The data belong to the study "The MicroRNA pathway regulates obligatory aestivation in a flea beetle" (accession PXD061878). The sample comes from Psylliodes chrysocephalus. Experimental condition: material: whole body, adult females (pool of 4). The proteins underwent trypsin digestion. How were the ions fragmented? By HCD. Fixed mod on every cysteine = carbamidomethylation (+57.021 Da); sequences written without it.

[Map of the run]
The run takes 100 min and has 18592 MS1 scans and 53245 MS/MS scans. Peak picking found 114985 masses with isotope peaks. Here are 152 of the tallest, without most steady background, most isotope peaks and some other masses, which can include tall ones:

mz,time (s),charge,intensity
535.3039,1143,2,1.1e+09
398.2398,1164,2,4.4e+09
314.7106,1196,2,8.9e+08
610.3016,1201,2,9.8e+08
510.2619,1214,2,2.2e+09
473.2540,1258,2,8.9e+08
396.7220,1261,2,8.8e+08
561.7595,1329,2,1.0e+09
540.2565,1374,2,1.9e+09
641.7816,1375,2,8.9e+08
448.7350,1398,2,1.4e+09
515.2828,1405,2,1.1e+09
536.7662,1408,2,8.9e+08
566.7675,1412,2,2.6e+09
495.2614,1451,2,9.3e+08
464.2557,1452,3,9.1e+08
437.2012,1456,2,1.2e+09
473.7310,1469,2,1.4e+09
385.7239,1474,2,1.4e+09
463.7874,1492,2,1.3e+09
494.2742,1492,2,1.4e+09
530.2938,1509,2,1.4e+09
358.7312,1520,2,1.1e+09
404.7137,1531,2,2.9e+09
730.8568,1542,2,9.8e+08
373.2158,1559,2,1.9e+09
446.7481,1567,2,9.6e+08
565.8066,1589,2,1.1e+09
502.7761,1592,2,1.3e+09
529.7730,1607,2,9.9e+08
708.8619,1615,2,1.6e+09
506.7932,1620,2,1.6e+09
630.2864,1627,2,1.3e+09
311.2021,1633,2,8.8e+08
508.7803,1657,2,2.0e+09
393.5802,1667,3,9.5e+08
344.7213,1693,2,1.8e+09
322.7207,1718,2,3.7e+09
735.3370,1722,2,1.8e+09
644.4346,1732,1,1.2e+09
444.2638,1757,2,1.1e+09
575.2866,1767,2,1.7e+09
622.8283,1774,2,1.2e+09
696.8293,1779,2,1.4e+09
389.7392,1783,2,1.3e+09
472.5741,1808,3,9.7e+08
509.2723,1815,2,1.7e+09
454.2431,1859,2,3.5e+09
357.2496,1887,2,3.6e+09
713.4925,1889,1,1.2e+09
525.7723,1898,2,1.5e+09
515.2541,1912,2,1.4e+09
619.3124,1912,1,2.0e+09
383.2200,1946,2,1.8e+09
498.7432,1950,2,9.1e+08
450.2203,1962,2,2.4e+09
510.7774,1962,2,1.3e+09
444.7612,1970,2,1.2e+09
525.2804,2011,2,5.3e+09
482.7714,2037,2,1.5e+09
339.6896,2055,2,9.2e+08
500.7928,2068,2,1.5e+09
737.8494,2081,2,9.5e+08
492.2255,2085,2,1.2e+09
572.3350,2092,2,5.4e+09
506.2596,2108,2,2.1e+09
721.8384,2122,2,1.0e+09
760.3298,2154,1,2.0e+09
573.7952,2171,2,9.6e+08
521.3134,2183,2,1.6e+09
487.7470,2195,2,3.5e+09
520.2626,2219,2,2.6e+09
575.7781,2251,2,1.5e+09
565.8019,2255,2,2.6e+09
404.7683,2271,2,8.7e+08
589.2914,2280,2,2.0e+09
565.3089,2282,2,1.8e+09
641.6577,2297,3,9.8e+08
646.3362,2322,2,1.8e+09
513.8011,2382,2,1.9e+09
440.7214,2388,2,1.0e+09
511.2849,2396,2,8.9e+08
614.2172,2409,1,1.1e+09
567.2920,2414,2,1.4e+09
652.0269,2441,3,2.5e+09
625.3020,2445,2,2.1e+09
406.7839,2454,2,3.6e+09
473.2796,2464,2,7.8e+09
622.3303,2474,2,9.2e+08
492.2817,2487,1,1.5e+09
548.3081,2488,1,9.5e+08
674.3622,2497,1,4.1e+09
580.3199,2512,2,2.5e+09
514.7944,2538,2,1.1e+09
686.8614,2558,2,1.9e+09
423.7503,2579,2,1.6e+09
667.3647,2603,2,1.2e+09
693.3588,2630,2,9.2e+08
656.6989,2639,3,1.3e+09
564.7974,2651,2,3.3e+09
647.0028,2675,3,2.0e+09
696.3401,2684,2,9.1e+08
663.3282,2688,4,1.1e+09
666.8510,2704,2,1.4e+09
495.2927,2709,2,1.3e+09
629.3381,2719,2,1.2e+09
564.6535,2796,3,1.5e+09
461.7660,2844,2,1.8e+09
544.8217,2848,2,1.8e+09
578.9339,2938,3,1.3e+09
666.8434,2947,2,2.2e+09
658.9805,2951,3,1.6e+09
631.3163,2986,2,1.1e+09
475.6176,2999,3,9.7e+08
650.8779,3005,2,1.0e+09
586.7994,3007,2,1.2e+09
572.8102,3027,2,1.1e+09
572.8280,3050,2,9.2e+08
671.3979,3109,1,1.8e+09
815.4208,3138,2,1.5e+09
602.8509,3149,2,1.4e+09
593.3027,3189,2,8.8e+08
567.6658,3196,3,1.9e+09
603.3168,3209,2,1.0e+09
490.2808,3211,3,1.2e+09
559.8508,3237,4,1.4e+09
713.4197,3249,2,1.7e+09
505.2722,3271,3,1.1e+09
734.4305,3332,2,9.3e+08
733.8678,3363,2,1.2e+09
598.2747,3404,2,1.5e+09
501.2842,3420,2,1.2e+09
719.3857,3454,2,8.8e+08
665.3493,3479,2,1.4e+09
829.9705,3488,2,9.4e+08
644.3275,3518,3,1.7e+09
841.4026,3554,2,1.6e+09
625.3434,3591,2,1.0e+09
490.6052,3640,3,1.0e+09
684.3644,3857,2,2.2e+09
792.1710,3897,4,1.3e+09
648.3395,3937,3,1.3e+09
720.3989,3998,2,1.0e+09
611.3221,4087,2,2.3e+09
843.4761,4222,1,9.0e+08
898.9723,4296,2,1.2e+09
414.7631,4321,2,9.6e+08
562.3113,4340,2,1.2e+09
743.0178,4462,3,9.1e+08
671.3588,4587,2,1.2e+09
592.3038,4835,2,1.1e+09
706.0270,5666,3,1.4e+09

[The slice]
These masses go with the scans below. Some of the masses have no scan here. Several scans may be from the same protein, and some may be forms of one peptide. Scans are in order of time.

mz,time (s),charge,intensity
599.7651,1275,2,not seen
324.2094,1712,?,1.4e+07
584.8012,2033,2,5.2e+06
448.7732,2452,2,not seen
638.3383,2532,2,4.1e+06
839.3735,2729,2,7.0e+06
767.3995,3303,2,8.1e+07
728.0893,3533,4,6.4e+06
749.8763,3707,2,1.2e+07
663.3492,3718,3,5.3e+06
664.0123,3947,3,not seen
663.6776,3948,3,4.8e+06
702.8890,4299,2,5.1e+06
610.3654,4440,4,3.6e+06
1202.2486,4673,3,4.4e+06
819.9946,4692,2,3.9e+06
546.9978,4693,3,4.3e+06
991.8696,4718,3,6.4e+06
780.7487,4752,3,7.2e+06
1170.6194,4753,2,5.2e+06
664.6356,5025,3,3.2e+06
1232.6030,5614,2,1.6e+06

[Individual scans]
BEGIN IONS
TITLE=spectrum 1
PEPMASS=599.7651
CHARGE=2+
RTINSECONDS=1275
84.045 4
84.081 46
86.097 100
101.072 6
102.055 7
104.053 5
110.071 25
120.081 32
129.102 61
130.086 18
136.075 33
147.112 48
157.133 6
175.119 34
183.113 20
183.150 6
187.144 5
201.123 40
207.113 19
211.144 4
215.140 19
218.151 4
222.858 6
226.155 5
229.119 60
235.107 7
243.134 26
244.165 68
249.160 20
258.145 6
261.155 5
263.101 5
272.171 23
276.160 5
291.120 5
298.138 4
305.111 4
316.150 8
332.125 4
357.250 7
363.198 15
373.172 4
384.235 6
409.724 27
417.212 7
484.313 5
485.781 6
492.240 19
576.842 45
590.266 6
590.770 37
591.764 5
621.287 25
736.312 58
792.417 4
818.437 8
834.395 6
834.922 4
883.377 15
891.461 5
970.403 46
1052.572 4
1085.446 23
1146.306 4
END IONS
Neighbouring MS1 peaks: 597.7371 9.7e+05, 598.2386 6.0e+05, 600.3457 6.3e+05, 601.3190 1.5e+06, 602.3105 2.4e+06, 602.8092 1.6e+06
Likeliest peptide: LDSFDEESTR
ID confidence: almost certain
Protein: Toll-like receptor (PSYICH_LOCUS4366, A0A9P0G7V2)
Explained peaks:
175.119: y1
363.198: y3
492.240: y4
621.287: y5
736.312: y6
883.377: y7
970.403: y8
1085.446: y9
229.119: b2
316.150: b3
298.138: b3-H2O
201.123: a2
207.113: int(SF-CO)
235.107: int(SF)
263.101: int(FD)
84.045: imm. E-H2O
86.097: imm. L/I
102.055: imm. E
120.081: imm. F

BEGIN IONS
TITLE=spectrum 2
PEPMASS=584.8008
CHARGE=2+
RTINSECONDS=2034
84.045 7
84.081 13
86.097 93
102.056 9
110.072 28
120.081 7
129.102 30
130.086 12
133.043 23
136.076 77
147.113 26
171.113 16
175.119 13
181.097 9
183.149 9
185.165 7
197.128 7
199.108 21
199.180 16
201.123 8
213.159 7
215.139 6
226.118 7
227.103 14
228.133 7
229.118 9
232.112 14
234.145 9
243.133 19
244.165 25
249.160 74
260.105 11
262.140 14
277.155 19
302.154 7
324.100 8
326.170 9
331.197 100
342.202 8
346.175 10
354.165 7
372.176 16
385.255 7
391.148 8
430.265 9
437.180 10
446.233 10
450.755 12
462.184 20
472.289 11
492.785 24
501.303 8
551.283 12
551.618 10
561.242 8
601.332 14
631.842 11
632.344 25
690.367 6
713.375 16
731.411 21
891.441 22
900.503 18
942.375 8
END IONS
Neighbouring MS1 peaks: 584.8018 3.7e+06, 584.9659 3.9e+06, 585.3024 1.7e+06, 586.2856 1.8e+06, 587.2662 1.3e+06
Likeliest peptide: IYCVMAVPSK selected as M+1
ID confidence: almost certain
Protein: Uncharacterized protein (PSYICH_LOCUS9320, A0A9P0CUV9)
Explained peaks:
147.113: y1
234.145: y2
331.197: y3
430.265: y4
501.303: y5
632.344: y6
731.411: y7
891.441: y8
277.155: b2
437.180: b3
129.102: y1-H2O
130.086: y1-NH3
249.160: a2
171.113: int(AV)
197.128: int(VP)
232.112: int(CV-CO)
260.105: int(CV)
302.154: int(VMA)
324.100: int(YC)
391.148: int(CVM)
462.184: int(CVMA)
84.081: imm. K-NH3
86.097: imm. L/I
133.043: imm. C(cam)
136.076: imm. Y

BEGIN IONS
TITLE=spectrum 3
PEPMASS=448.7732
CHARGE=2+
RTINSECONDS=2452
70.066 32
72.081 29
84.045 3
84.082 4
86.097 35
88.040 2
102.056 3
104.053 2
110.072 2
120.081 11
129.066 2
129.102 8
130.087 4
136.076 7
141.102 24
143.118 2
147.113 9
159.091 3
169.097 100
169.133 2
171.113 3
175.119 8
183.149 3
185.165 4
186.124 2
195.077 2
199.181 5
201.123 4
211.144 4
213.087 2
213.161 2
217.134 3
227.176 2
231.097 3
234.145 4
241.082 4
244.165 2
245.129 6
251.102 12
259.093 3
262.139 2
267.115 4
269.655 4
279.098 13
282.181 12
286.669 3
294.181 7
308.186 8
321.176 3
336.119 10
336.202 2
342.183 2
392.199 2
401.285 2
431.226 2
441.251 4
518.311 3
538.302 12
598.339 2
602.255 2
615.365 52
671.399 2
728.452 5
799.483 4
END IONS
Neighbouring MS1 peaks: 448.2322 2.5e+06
Likeliest peptide: PAIPLMVR
ID confidence: almost certain
Protein: Uncharacterized protein (PSYICH_LOCUS9320, A0A9P0CUV9)
Explained peaks:
175.119: y1
518.311: y4
615.365: y5
308.186: y5++
728.452: y6
799.483: y7
169.097: b2
282.181: b3
598.339: y5-NH3
141.102: a2
183.149: int(IP-CO)
211.144: int(IP)
342.183: int(PLM)
441.251: int(PLMV)
70.066: imm. P
72.081: imm. V
86.097: imm. L/I
104.053: imm. M

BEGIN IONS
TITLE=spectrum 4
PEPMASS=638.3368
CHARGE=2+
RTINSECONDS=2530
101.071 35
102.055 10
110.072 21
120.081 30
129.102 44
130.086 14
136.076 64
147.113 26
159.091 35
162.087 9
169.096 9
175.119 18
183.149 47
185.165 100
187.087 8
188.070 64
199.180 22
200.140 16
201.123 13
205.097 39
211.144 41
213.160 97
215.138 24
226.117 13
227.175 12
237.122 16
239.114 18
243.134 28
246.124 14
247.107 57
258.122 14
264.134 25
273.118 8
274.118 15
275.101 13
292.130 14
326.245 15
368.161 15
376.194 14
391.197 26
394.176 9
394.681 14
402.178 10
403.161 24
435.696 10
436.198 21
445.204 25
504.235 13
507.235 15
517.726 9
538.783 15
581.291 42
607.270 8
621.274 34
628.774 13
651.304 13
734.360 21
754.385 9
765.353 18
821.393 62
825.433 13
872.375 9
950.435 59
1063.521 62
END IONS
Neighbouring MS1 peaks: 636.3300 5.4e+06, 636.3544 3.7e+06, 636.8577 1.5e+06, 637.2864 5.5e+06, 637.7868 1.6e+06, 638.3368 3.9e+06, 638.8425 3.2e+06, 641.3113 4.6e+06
Likeliest peptide: IPLWNTMSGQK selected as M+1
ID confidence: more likely than not
Protein: Toll-like receptor (PSYICH_LOCUS4366, A0A9P0G7V2), if the peptide is right
Explained peaks:
147.113: y1
651.304: y6
765.353: y7
581.291: y10++
211.144: b2
129.102: y1-H2O
130.086: y1-NH3
183.149: a2
101.071: imm. Q
159.091: imm. W

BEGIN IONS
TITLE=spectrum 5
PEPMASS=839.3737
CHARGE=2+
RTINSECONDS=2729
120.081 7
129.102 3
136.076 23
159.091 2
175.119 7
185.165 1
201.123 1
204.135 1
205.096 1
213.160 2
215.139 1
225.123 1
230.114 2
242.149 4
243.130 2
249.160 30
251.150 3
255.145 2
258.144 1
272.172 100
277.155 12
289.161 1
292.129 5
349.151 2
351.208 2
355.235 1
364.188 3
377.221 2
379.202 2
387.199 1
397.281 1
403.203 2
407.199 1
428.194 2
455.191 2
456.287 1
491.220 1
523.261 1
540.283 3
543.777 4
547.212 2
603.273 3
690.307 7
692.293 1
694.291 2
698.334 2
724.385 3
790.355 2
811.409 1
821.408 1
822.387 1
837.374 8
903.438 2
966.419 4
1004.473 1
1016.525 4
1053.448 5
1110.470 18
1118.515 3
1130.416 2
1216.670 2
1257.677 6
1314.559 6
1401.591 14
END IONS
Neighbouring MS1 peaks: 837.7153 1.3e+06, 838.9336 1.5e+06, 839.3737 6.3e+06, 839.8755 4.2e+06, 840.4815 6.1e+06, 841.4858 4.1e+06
Likeliest peptide: YLSGFGSEFSSEDPR
ID confidence: almost certain
Protein: Homogentisate 1,2-dioxygenase (PSYICH_LOCUS9825, A0A9P0D0Z8)
Explained peaks:
175.119: y1
272.172: y2
387.199: y3
603.273: y5
690.307: y6
837.374: y7
966.419: y8
1053.448: y9
1110.470: y10
1314.559: y12
1401.591: y13
277.155: b2
364.188: b3
255.145: y2-NH3
692.293: y13-H2O++
249.160: a2
201.123: int(LS)
205.096: int(GF)
258.144: int(LSG)
292.129: int(SGF)
349.151: int(SGFG)
120.081: imm. F
136.076: imm. Y

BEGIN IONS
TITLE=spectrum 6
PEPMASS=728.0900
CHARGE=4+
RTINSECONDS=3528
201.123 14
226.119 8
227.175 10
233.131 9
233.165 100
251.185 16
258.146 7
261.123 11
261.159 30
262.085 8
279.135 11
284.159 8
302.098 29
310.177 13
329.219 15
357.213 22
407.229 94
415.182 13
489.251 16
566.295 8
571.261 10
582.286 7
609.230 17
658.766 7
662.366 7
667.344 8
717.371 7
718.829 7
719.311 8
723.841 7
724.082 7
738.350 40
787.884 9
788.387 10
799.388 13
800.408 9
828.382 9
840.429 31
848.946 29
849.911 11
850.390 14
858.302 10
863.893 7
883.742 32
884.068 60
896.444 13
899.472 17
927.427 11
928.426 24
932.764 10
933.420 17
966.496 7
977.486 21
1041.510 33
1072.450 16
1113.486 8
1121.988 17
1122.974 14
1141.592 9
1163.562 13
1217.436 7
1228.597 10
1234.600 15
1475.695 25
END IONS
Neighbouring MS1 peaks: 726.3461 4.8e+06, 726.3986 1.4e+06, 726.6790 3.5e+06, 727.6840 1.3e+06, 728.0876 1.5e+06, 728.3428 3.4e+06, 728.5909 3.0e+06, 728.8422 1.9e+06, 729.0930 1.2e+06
Likeliest peptide: LFTCEQDHSPFDVVAWHGNYVPYK
ID confidence: highly likely
Protein: Homogentisate 1,2-dioxygenase (PSYICH_LOCUS9825, A0A9P0D0Z8)
Explained peaks:
310.177: y2
407.229: y3
840.429: y7
977.486: y8
489.251: y8++
1163.562: y9
582.286: y9++
1234.600: y10
667.344: y11++
896.444: y15++
883.742: y22+++
932.764: y23+++
261.159: b2
233.165: a2
723.841: precursor-NH3++++
884.068: y22+++ iso1

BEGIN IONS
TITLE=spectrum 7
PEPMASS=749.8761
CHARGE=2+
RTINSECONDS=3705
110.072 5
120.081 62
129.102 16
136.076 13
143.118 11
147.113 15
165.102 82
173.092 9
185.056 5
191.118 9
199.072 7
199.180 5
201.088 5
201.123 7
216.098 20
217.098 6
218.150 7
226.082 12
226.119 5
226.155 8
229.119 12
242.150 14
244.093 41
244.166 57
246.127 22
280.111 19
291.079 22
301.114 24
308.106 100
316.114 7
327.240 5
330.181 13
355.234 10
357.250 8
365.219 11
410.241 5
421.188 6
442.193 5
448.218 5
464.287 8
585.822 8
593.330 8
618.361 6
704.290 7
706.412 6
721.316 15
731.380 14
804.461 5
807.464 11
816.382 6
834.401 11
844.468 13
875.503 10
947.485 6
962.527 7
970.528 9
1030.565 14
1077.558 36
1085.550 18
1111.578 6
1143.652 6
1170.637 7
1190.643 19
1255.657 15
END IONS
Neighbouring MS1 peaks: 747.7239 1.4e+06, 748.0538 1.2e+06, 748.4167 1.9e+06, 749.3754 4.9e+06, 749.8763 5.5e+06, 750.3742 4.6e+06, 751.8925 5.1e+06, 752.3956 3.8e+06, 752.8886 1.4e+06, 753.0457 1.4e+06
Likeliest peptide: NEGLDYTIEVFAK
ID confidence: almost certain
Protein: Uncharacterized protein (PSYICH_LOCUS9320, A0A9P0CUV9)
Explained peaks:
147.113: y1
218.150: y2
365.219: y3
464.287: y4
593.330: y5
706.412: y6
807.464: y7
970.528: y8
1085.550: y9
1255.657: y11
244.093: b2
301.114: b3
129.102: y1-H2O
201.123: y2-NH3
226.082: b2-H2O
216.098: a2
120.081: imm. F
136.076: imm. Y

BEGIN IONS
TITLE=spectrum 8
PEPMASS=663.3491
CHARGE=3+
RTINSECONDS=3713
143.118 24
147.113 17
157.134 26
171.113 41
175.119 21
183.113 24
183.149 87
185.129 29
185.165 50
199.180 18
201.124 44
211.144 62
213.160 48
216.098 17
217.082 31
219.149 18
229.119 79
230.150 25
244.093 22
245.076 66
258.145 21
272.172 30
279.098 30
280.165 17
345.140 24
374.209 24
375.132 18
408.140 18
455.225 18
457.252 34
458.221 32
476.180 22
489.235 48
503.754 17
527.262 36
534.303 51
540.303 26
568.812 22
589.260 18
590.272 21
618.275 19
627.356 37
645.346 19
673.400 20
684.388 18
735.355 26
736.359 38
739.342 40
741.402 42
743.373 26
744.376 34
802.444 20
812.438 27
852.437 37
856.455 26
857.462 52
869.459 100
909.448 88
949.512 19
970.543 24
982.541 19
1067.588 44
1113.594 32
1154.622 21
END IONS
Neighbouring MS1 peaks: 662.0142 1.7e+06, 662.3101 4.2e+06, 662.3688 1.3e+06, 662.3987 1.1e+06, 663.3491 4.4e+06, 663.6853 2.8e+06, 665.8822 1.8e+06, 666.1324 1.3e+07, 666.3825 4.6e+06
Likeliest peptide: HFELPDLGPIGANGLANPR
ID confidence: almost certain
Protein: Homogentisate 1,2-dioxygenase (PSYICH_LOCUS9825, A0A9P0D0Z8)
Explained peaks:
175.119: y1
272.172: y2
457.252: y4
627.356: y6
741.402: y7
812.438: y8
869.459: y9
982.541: y10
540.303: y11++
568.812: y12++
527.262: b4
739.342: b6
909.448: b8
455.225: b8++
503.754: b9++

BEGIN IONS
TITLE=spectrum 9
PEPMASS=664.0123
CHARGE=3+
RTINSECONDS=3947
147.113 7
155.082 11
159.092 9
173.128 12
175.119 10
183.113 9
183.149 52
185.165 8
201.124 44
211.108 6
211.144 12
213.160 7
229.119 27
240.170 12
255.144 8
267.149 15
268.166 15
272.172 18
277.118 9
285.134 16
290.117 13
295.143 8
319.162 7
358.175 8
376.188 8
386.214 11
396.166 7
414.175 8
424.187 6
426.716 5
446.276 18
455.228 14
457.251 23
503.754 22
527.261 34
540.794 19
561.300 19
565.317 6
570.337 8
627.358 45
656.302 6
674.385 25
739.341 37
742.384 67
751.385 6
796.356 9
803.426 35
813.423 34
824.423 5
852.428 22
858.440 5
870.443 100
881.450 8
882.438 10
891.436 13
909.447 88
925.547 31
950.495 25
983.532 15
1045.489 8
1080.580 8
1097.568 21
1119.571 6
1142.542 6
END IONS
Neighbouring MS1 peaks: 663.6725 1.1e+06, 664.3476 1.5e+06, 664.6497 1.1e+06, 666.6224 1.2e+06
Likeliest peptide: HFELPDLGPIGAN[Deamidated]GLANPR selected as M+1
ID confidence: highly likely
Protein: Homogentisate 1,2-dioxygenase (PSYICH_LOCUS9825, A0A9P0D0Z8)
Explained peaks:
175.119: y1
272.172: y2
386.214: y3
457.251: y4
570.337: y5
627.358: y6
742.384: y7
813.423: y8
870.443: y9
983.532: y10
1080.580: y11
540.794: y11++
285.134: b2
414.175: b3
527.261: b4
739.341: b6
852.428: b7
426.716: b7++
909.447: b8
455.228: b8++
503.754: b9++
255.144: y2-NH3
396.166: b3-H2O
891.436: b8-H2O
881.450: a8
155.082: int(GP)
183.149: int(LP-CO)
201.124: int(DL-CO)
211.144: int(LP)
229.119: int(DL)
268.166: int(LGP)
277.118: int(FE)

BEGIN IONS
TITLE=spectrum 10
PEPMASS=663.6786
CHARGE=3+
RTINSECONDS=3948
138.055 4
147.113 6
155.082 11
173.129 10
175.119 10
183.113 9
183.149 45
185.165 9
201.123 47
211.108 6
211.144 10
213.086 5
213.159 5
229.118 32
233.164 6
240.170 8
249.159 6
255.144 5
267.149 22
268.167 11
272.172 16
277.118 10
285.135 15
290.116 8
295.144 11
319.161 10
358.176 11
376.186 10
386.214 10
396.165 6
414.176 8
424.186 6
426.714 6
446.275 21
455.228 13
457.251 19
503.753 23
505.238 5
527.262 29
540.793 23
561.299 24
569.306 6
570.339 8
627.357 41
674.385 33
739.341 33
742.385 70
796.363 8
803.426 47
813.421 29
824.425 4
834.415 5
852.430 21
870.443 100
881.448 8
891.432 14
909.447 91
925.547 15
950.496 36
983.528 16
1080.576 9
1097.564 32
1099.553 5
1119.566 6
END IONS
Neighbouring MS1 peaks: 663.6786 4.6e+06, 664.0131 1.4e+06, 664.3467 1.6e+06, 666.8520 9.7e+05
Relative to scan 8, the neutral mass is about 0.99 Da heavier. The peaks in common include that scan's b6, b8, b8++, b9++, y1, y2, y4 and y6. Shifted by that mass, divided by the ion's charge: scan 8's y7 to 742.385, y8 to 813.421, y9 to 870.443, y10 to 983.528, y11++ to 540.793.
Likeliest peptide: HFELPDLGPIGAN[Deamidated]GLANPR
ID confidence: almost certain
Protein: Homogentisate 1,2-dioxygenase (PSYICH_LOCUS9825, A0A9P0D0Z8)
Explained peaks:
175.119: y1
272.172: y2
386.214: y3
457.251: y4
570.339: y5
627.357: y6
742.385: y7
813.421: y8
870.443: y9
983.528: y10
1080.576: y11
540.793: y11++
569.306: y12++
285.135: b2
414.176: b3
527.262: b4
739.341: b6
852.430: b7
426.714: b7++
909.447: b8
455.228: b8++
503.753: b9++
255.144: y2-NH3
396.165: b3-H2O
834.415: b7-H2O
891.432: b8-H2O
824.425: a7
881.448: a8
155.082: int(GP)
183.149: int(LP-CO)
201.123: int(DL-CO)
211.144: int(LP)
213.086: int(PD)
229.118: int(DL)
268.167: int(LGP)
277.118: int(FE)

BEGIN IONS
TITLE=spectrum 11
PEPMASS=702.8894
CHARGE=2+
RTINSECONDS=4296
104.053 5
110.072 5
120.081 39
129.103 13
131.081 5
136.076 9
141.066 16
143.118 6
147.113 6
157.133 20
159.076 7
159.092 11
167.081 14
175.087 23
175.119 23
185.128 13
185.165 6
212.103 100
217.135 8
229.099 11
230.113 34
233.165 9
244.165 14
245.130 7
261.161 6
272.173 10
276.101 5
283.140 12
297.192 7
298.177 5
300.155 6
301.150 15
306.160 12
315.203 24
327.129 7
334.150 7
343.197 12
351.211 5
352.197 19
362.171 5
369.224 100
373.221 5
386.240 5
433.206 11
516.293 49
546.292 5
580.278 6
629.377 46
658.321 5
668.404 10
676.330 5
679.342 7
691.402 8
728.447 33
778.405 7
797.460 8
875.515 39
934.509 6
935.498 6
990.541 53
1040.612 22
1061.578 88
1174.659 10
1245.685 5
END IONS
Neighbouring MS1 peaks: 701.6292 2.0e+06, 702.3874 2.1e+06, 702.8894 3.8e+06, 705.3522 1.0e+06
Likeliest peptide: GTAIADFVIFPPR selected as M+1
ID confidence: almost certain
Protein: Homogentisate 1,2-dioxygenase (PSYICH_LOCUS9825, A0A9P0D0Z8)
Explained peaks:
175.119: y1
272.173: y2
369.224: y3
516.293: y4
629.377: y5
728.447: y6
875.515: y7
990.541: y8
1061.578: y9
1174.659: y10
159.076: b2
230.113: b3
343.197: b4
676.330: b7
351.211: y3-H2O
352.197: y3-NH3
141.066: b2-H2O
212.103: b3-H2O
658.321: b7-H2O
131.081: a2
315.203: a4
157.133: int(AI-CO)
185.128: int(AI)
217.135: int(FP-CO)
233.165: int(IF-CO)
245.130: int(FP)
261.161: int(IF)
300.155: int(IAD)
362.171: int(DFV)
433.206: int(ADFV)
120.081: imm. F

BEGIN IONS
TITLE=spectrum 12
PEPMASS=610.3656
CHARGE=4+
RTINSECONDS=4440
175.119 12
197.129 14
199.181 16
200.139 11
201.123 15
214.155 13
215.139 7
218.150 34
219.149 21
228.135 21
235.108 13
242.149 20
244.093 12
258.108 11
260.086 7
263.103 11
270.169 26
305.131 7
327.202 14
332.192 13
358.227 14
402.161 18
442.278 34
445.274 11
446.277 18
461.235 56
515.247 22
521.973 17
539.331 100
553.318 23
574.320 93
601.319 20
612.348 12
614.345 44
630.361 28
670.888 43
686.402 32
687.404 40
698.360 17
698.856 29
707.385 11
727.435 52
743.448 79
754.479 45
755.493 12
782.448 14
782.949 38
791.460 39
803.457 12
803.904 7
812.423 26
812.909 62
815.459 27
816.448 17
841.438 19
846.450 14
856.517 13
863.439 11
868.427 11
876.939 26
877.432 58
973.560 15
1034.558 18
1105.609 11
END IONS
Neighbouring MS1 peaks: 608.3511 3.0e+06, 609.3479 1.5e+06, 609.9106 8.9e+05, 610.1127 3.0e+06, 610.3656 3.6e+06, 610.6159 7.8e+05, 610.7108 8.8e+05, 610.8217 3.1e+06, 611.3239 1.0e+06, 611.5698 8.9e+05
Likeliest peptide: FGKLPSLLQIINCAKPLVLNAK selected as M+1
ID confidence: almost certain
Protein: Toll-like receptor (PSYICH_LOCUS4366, A0A9P0G7V2)
Explained peaks:
218.150: y2
332.192: y3
445.274: y4
754.479: y7
614.345: y11++
670.888: y12++
727.435: y13++
791.460: y14++
446.277: b4
630.361: b6
743.448: b7
856.517: b8
200.139: y2-H2O
201.123: y2-NH3
782.949: y14-NH3++
612.348: b6-H2O
327.202: int(VLN)

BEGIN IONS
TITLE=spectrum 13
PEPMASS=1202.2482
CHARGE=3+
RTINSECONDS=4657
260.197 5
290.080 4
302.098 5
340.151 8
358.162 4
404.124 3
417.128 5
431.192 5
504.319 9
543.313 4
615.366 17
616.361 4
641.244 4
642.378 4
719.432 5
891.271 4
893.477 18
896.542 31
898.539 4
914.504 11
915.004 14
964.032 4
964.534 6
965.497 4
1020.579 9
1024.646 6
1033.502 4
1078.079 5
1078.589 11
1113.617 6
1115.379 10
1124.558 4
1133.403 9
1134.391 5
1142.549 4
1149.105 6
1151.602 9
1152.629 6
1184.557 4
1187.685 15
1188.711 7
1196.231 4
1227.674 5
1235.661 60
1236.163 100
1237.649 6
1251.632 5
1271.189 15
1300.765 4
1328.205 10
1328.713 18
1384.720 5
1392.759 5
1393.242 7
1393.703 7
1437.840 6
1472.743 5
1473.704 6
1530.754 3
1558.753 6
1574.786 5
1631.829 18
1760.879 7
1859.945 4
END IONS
Likeliest peptide: ELDEGDCENAPFADLVFQDHIYKPAIPLMVR selected as M+2
ID confidence: almost certain
Protein: Uncharacterized protein (PSYICH_LOCUS9320, A0A9P0CUV9)
Explained peaks:
615.366: y5
896.542: y8
1024.646: y9
1187.685: y10
1300.765: y11
1437.840: y12
719.432: y12++
914.504: y15++
964.032: y16++
1020.579: y17++
1078.079: y18++
1113.617: y19++
1235.661: y21++
1271.189: y22++
1328.205: y23++
1472.743: y25++
1558.753: y27++
358.162: b3
1133.403: b10
642.378: y11-NH3++
340.151: b3-H2O
641.244: b6-H2O
1115.379: b10-H2O
290.080: int(CE)
302.098: int(DEG)
404.124: int(CEN)
417.128: int(DEGD)
431.192: int(PFAD)
915.004: y15++ iso1
964.534: y16++ iso1
1078.589: y18++ iso1
1236.163: y21++ iso1
1328.713: y23++ iso1

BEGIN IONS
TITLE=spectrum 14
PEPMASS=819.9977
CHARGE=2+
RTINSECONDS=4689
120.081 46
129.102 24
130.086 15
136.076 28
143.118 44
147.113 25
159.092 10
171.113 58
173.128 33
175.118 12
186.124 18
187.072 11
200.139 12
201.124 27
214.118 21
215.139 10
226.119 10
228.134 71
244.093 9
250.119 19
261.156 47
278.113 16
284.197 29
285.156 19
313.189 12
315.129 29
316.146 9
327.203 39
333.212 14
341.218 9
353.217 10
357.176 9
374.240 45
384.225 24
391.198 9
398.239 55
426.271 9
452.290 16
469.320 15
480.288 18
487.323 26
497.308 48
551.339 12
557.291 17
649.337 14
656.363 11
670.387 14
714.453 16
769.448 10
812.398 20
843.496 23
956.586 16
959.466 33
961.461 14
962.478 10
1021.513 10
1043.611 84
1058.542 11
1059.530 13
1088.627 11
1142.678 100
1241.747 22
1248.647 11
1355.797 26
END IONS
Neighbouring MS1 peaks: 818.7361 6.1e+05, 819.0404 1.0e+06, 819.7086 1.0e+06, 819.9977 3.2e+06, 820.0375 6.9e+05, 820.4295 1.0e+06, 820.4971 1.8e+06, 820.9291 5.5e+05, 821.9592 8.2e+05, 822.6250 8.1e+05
Likeliest peptide: AVINVVSLENLIINK
ID confidence: highly likely
Protein: Toll-like receptor (PSYICH_LOCUS4366, A0A9P0G7V2)
Explained peaks:
147.113: y1
261.156: y2
374.240: y3
487.323: y4
714.453: y6
843.496: y7
956.586: y8
1043.611: y9
1142.678: y10
1241.747: y11
1355.797: y12
171.113: b2
284.197: b3
398.239: b4
497.308: b5
129.102: y1-H2O
130.086: y1-NH3
143.118: a2
173.128: int(SL-CO)
186.124: int(NV-CO)
200.139: int(IN-CO)
201.124: int(SL)
214.118: int(NV)
228.134: int(IN)
244.093: int(EN)
313.189: int(NVV)
327.203: int(VIN)
341.218: int(NLI)
357.176: int(LEN)
426.271: int(VINV)

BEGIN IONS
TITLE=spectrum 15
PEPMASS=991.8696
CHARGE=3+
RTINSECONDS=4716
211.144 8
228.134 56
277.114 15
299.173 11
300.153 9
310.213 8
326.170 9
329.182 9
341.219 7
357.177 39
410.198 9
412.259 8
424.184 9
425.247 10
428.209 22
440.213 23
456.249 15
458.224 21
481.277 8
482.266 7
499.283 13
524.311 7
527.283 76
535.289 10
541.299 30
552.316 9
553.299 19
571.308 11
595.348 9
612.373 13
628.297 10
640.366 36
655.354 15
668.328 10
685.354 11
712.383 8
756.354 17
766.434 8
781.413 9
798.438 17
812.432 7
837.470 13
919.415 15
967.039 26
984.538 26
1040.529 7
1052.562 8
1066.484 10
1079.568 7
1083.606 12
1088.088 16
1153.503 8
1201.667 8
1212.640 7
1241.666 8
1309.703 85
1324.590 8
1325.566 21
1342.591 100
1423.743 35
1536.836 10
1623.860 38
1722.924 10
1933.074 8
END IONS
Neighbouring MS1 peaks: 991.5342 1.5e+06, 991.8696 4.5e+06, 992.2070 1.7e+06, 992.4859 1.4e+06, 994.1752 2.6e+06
Likeliest peptide: NLETLNIAGNPLVSLNPEVFANNHILR selected as M+1
ID confidence: almost certain
Protein: Toll-like receptor (PSYICH_LOCUS4366, A0A9P0G7V2)
Explained peaks:
766.434: y6
837.470: y7
984.538: y8
1083.606: y9
1212.640: y10
1309.703: y11
655.354: y11++
1423.743: y12
712.383: y12++
1536.836: y13
1623.860: y14
812.432: y14++
1722.924: y15
1933.074: y17
967.039: y17++
1052.562: y19++
1088.088: y20++
228.134: b2
357.177: b3
458.224: b4
571.308: b5
685.354: b6
798.438: b7
1040.529: b10
1079.568: y20-NH3++
440.213: b4-H2O
553.299: b5-H2O
668.328: b6-NH3
781.413: b7-NH3
329.182: a3
211.144: int(PL)
299.173: int(NIA)
310.213: int(PLV)
326.170: int(PEV)
341.219: int(LNI)

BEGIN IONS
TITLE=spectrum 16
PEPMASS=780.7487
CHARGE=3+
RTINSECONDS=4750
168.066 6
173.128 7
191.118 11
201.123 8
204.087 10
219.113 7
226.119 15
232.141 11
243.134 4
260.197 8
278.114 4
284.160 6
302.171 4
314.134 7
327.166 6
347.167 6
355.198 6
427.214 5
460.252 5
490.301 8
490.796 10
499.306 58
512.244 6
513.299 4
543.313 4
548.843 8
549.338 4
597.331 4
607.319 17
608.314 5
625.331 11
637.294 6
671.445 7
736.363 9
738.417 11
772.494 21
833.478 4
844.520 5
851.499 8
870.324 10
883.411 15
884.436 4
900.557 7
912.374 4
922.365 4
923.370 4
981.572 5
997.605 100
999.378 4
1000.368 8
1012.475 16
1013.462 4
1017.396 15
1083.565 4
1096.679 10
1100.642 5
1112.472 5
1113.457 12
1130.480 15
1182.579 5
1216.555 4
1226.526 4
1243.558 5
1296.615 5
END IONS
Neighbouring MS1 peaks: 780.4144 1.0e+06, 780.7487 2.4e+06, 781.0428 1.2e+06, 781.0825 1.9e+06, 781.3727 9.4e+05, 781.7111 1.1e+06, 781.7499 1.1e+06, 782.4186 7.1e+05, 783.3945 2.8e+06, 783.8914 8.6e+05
Likeliest peptide: AFYNSDGDFLIVPQTGQLLIK selected as M+1
ID confidence: almost certain
Protein: Homogentisate 1,2-dioxygenase (PSYICH_LOCUS9825, A0A9P0D0Z8)
Explained peaks:
260.197: y2
671.445: y6
772.494: y7
900.557: y8
997.605: y9
499.306: y9++
1096.679: y10
548.843: y10++
219.113: b2
870.324: b8
1017.396: b9
1130.480: b10
1243.558: b11
490.301: y9-H2O++
490.796: y9-NH3++
999.378: b9-H2O
1000.368: b9-NH3
1112.472: b10-H2O
1113.457: b10-NH3
1226.526: b11-NH3
191.118: a2
226.119: int(PQ)
278.114: int(YN)
327.166: int(PQT)
512.244: int(PQTGQ)
625.331: int(PQTGQL)

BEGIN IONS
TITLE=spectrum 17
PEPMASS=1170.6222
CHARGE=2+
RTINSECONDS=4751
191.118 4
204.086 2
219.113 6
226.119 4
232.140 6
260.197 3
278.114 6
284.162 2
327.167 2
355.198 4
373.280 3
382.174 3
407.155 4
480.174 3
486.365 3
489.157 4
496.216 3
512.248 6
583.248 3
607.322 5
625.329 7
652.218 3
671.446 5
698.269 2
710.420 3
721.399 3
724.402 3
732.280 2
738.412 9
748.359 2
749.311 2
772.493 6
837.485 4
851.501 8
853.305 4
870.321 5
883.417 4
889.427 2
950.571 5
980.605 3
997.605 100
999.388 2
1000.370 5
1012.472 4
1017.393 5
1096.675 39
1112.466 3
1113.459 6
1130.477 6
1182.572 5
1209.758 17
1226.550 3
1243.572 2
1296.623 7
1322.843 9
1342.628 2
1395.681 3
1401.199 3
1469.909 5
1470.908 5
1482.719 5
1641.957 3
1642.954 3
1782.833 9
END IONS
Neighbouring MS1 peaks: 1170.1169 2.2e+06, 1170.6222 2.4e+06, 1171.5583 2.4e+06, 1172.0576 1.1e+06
Likeliest peptide: AFYNSDGDFLIVPQTGQLLIK selected as M+1
ID confidence: almost certain
Protein: Homogentisate 1,2-dioxygenase (PSYICH_LOCUS9825, A0A9P0D0Z8)
Explained peaks:
260.197: y2
373.280: y3
486.365: y4
671.446: y6
772.493: y7
997.605: y9
1096.675: y10
1209.758: y11
1322.843: y12
1469.909: y13
1641.957: y15
219.113: b2
382.174: b3
496.216: b4
583.248: b5
698.269: b6
870.321: b8
1017.393: b9
1130.477: b10
1243.572: b11
1342.628: b12
853.305: b8-NH3
999.388: b9-H2O
1000.370: b9-NH3
1112.466: b10-H2O
1113.459: b10-NH3
1226.550: b11-NH3
191.118: a2
226.119: int(PQ)
278.114: int(YN)
327.167: int(PQT)
480.174: int(YNSD)
512.248: int(PQTGQ)
625.329: int(PQTGQL)
1470.908: y13 iso1
1642.954: y15 iso1

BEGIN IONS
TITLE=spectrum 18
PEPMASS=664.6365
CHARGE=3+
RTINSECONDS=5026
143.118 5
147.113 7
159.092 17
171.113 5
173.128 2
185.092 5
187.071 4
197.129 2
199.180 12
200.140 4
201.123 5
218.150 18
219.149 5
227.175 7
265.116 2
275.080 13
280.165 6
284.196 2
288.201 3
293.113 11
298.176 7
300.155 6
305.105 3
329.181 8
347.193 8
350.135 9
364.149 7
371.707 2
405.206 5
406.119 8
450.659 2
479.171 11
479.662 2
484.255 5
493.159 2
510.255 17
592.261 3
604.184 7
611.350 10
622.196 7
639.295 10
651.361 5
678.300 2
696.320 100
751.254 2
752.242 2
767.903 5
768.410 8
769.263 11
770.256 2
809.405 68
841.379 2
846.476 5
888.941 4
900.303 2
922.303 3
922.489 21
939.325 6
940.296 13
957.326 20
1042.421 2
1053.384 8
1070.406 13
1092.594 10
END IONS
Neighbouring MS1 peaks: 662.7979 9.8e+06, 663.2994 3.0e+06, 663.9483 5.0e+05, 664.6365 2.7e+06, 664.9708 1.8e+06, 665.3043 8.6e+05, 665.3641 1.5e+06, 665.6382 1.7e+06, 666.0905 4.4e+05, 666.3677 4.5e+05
Likeliest peptide: NCMSEFMGLILGEYEAK
ID confidence: almost certain
Protein: Homogentisate 1,2-dioxygenase (PSYICH_LOCUS9825, A0A9P0D0Z8)
Explained peaks:
147.113: y1
218.150: y2
347.193: y3
510.255: y4
639.295: y5
696.320: y6
809.405: y7
405.206: y7++
922.489: y8
1092.594: y10
275.080: b2
406.119: b3
493.159: b4
622.196: b5
769.263: b6
900.303: b7
957.326: b8
1070.406: b9
200.140: y2-H2O
201.123: y2-NH3
329.181: y3-H2O
604.184: b5-H2O
751.254: b6-H2O
752.242: b6-NH3
939.325: b8-H2O
940.296: b8-NH3
1053.384: b9-NH3
1042.421: a9
143.118: int(GL-CO)
171.113: int(GL)
187.071: int(GE)
199.180: int(LI-CO)
227.175: int(LI)
265.116: int(EY-CO)
284.196: int(GLI)
293.113: int(EY)
300.155: int(LGE)
350.135: int(GEY)
364.149: int(SEF)

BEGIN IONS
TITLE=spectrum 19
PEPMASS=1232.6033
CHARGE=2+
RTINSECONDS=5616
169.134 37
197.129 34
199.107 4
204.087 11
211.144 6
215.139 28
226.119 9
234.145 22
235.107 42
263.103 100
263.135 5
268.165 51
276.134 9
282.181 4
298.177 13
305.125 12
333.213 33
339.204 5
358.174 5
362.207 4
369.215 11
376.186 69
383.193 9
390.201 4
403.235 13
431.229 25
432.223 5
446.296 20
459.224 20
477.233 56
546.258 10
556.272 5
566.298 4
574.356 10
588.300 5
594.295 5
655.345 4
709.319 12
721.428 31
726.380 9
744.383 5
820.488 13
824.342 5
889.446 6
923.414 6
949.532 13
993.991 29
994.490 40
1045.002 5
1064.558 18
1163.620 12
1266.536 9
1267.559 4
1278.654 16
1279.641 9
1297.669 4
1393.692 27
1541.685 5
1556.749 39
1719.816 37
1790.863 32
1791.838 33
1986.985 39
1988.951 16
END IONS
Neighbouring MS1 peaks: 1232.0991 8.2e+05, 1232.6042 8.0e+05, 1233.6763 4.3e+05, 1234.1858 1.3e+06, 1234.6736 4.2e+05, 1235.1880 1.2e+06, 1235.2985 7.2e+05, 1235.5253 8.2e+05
Likeliest peptide: DFLTPVAYYDDVDEVFQIVSK selected as M+1
ID confidence: almost certain
Protein: Homogentisate 1,2-dioxygenase (PSYICH_LOCUS9825, A0A9P0D0Z8)
Explained peaks:
234.145: y2
333.213: y3
446.296: y4
574.356: y5
721.428: y6
820.488: y7
949.532: y8
1064.558: y9
1163.620: y10
1278.654: y11
1393.692: y12
1556.749: y13
1719.816: y14
1790.863: y15
1986.985: y17
993.991: y17++
263.103: b2
376.186: b3
477.233: b4
744.383: b7
358.174: b3-H2O
459.224: b4-H2O
556.272: b5-H2O
655.345: b6-H2O
726.380: b7-H2O
889.446: b8-H2O
235.107: a2
169.134: int(PV-CO)
197.129: int(PV)
199.107: int(TP)
215.139: int(LT)
268.165: int(PVA)
276.134: int(FQ)
298.177: int(TPV)
362.207: int(FLT)
369.215: int(TPVA)
431.229: int(PVAY)
594.295: int(PVAYY)
709.319: int(PVAYYD)
994.490: y17++ iso1

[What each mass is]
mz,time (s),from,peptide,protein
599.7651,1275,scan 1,LDSFDEESTR,Toll-like receptor (A0A9P0G7V2)
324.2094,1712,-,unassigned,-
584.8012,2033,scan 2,IYCVMAVPSK selected as M+1,Uncharacterized protein (A0A9P0CUV9)
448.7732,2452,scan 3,PAIPLMVR,Uncharacterized protein (A0A9P0CUV9)
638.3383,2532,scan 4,IPLWNTMSGQK selected as M+1 (uncertain),"Toll-like receptor (A0A9P0G7V2), if the peptide is right"
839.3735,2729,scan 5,YLSGFGSEFSSEDPR,"Homogentisate 1,2-dioxygenase (A0A9P0D0Z8)"
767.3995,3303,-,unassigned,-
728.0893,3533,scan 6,LFTCEQDHSPFDVVAWHGNYVPYK,"Homogentisate 1,2-dioxygenase (A0A9P0D0Z8)"
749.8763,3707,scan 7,NEGLDYTIEVFAK,Uncharacterized protein (A0A9P0CUV9)
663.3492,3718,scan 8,HFELPDLGPIGANGLANPR,"Homogentisate 1,2-dioxygenase (A0A9P0D0Z8)"
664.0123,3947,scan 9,HFELPDLGPIGAN[Deamidated]GLANPR selected as M+1,"Homogentisate 1,2-dioxygenase (A0A9P0D0Z8)"
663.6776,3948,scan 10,HFELPDLGPIGAN[Deamidated]GLANPR,"Homogentisate 1,2-dioxygenase (A0A9P0D0Z8)"
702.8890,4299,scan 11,GTAIADFVIFPPR selected as M+1,"Homogentisate 1,2-dioxygenase (A0A9P0D0Z8)"
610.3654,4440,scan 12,FGKLPSLLQIINCAKPLVLNAK selected as M+1,Toll-like receptor (A0A9P0G7V2)
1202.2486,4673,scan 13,ELDEGDCENAPFADLVFQDHIYKPAIPLMVR selected as M+2,Uncharacterized protein (A0A9P0CUV9)
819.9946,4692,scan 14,AVINVVSLENLIINK,Toll-like receptor (A0A9P0G7V2)
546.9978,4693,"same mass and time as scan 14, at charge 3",AVINVVSLENLIINK,Toll-like receptor (A0A9P0G7V2)
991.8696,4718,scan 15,NLETLNIAGNPLVSLNPEVFANNHILR selected as M+1,Toll-like receptor (A0A9P0G7V2)
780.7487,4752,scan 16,AFYNSDGDFLIVPQTGQLLIK selected as M+1,"Homogentisate 1,2-dioxygenase (A0A9P0D0Z8)"
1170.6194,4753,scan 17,AFYNSDGDFLIVPQTGQLLIK selected as M+1,"Homogentisate 1,2-dioxygenase (A0A9P0D0Z8)"
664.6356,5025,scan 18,NCMSEFMGLILGEYEAK,"Homogentisate 1,2-dioxygenase (A0A9P0D0Z8)"
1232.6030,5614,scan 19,DFLTPVAYYDDVDEVFQIVSK selected as M+1,"Homogentisate 1,2-dioxygenase (A0A9P0D0Z8)"

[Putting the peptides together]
- Scans 1, 12, 14 and 15: 4 peptides of Toll-like receptor (PSYICH_LOCUS4366, A0A9P0G7V2). These scans cover residues 21-42, 50-64, 219-228 and 377-403 of its 681 residues. Scan 4 may belong here too.
- Scans 2, 3, 7 and 13: 4 peptides of Uncharacterized protein (PSYICH_LOCUS9320, A0A9P0CUV9). These scans cover residues 42-72, 84-93 and 122-134 of its 138 residues.
- Scans 5, 6, 8, 9, 10, 11, 16, 17, 18 and 19: 7 peptides of Homogentisate 1,2-dioxygenase (PSYICH_LOCUS9825, A0A9P0D0Z8). These scans cover residues 6-20, 145-165, 206-245, 250-273, 306-318 and 334-350 of its 437 residues.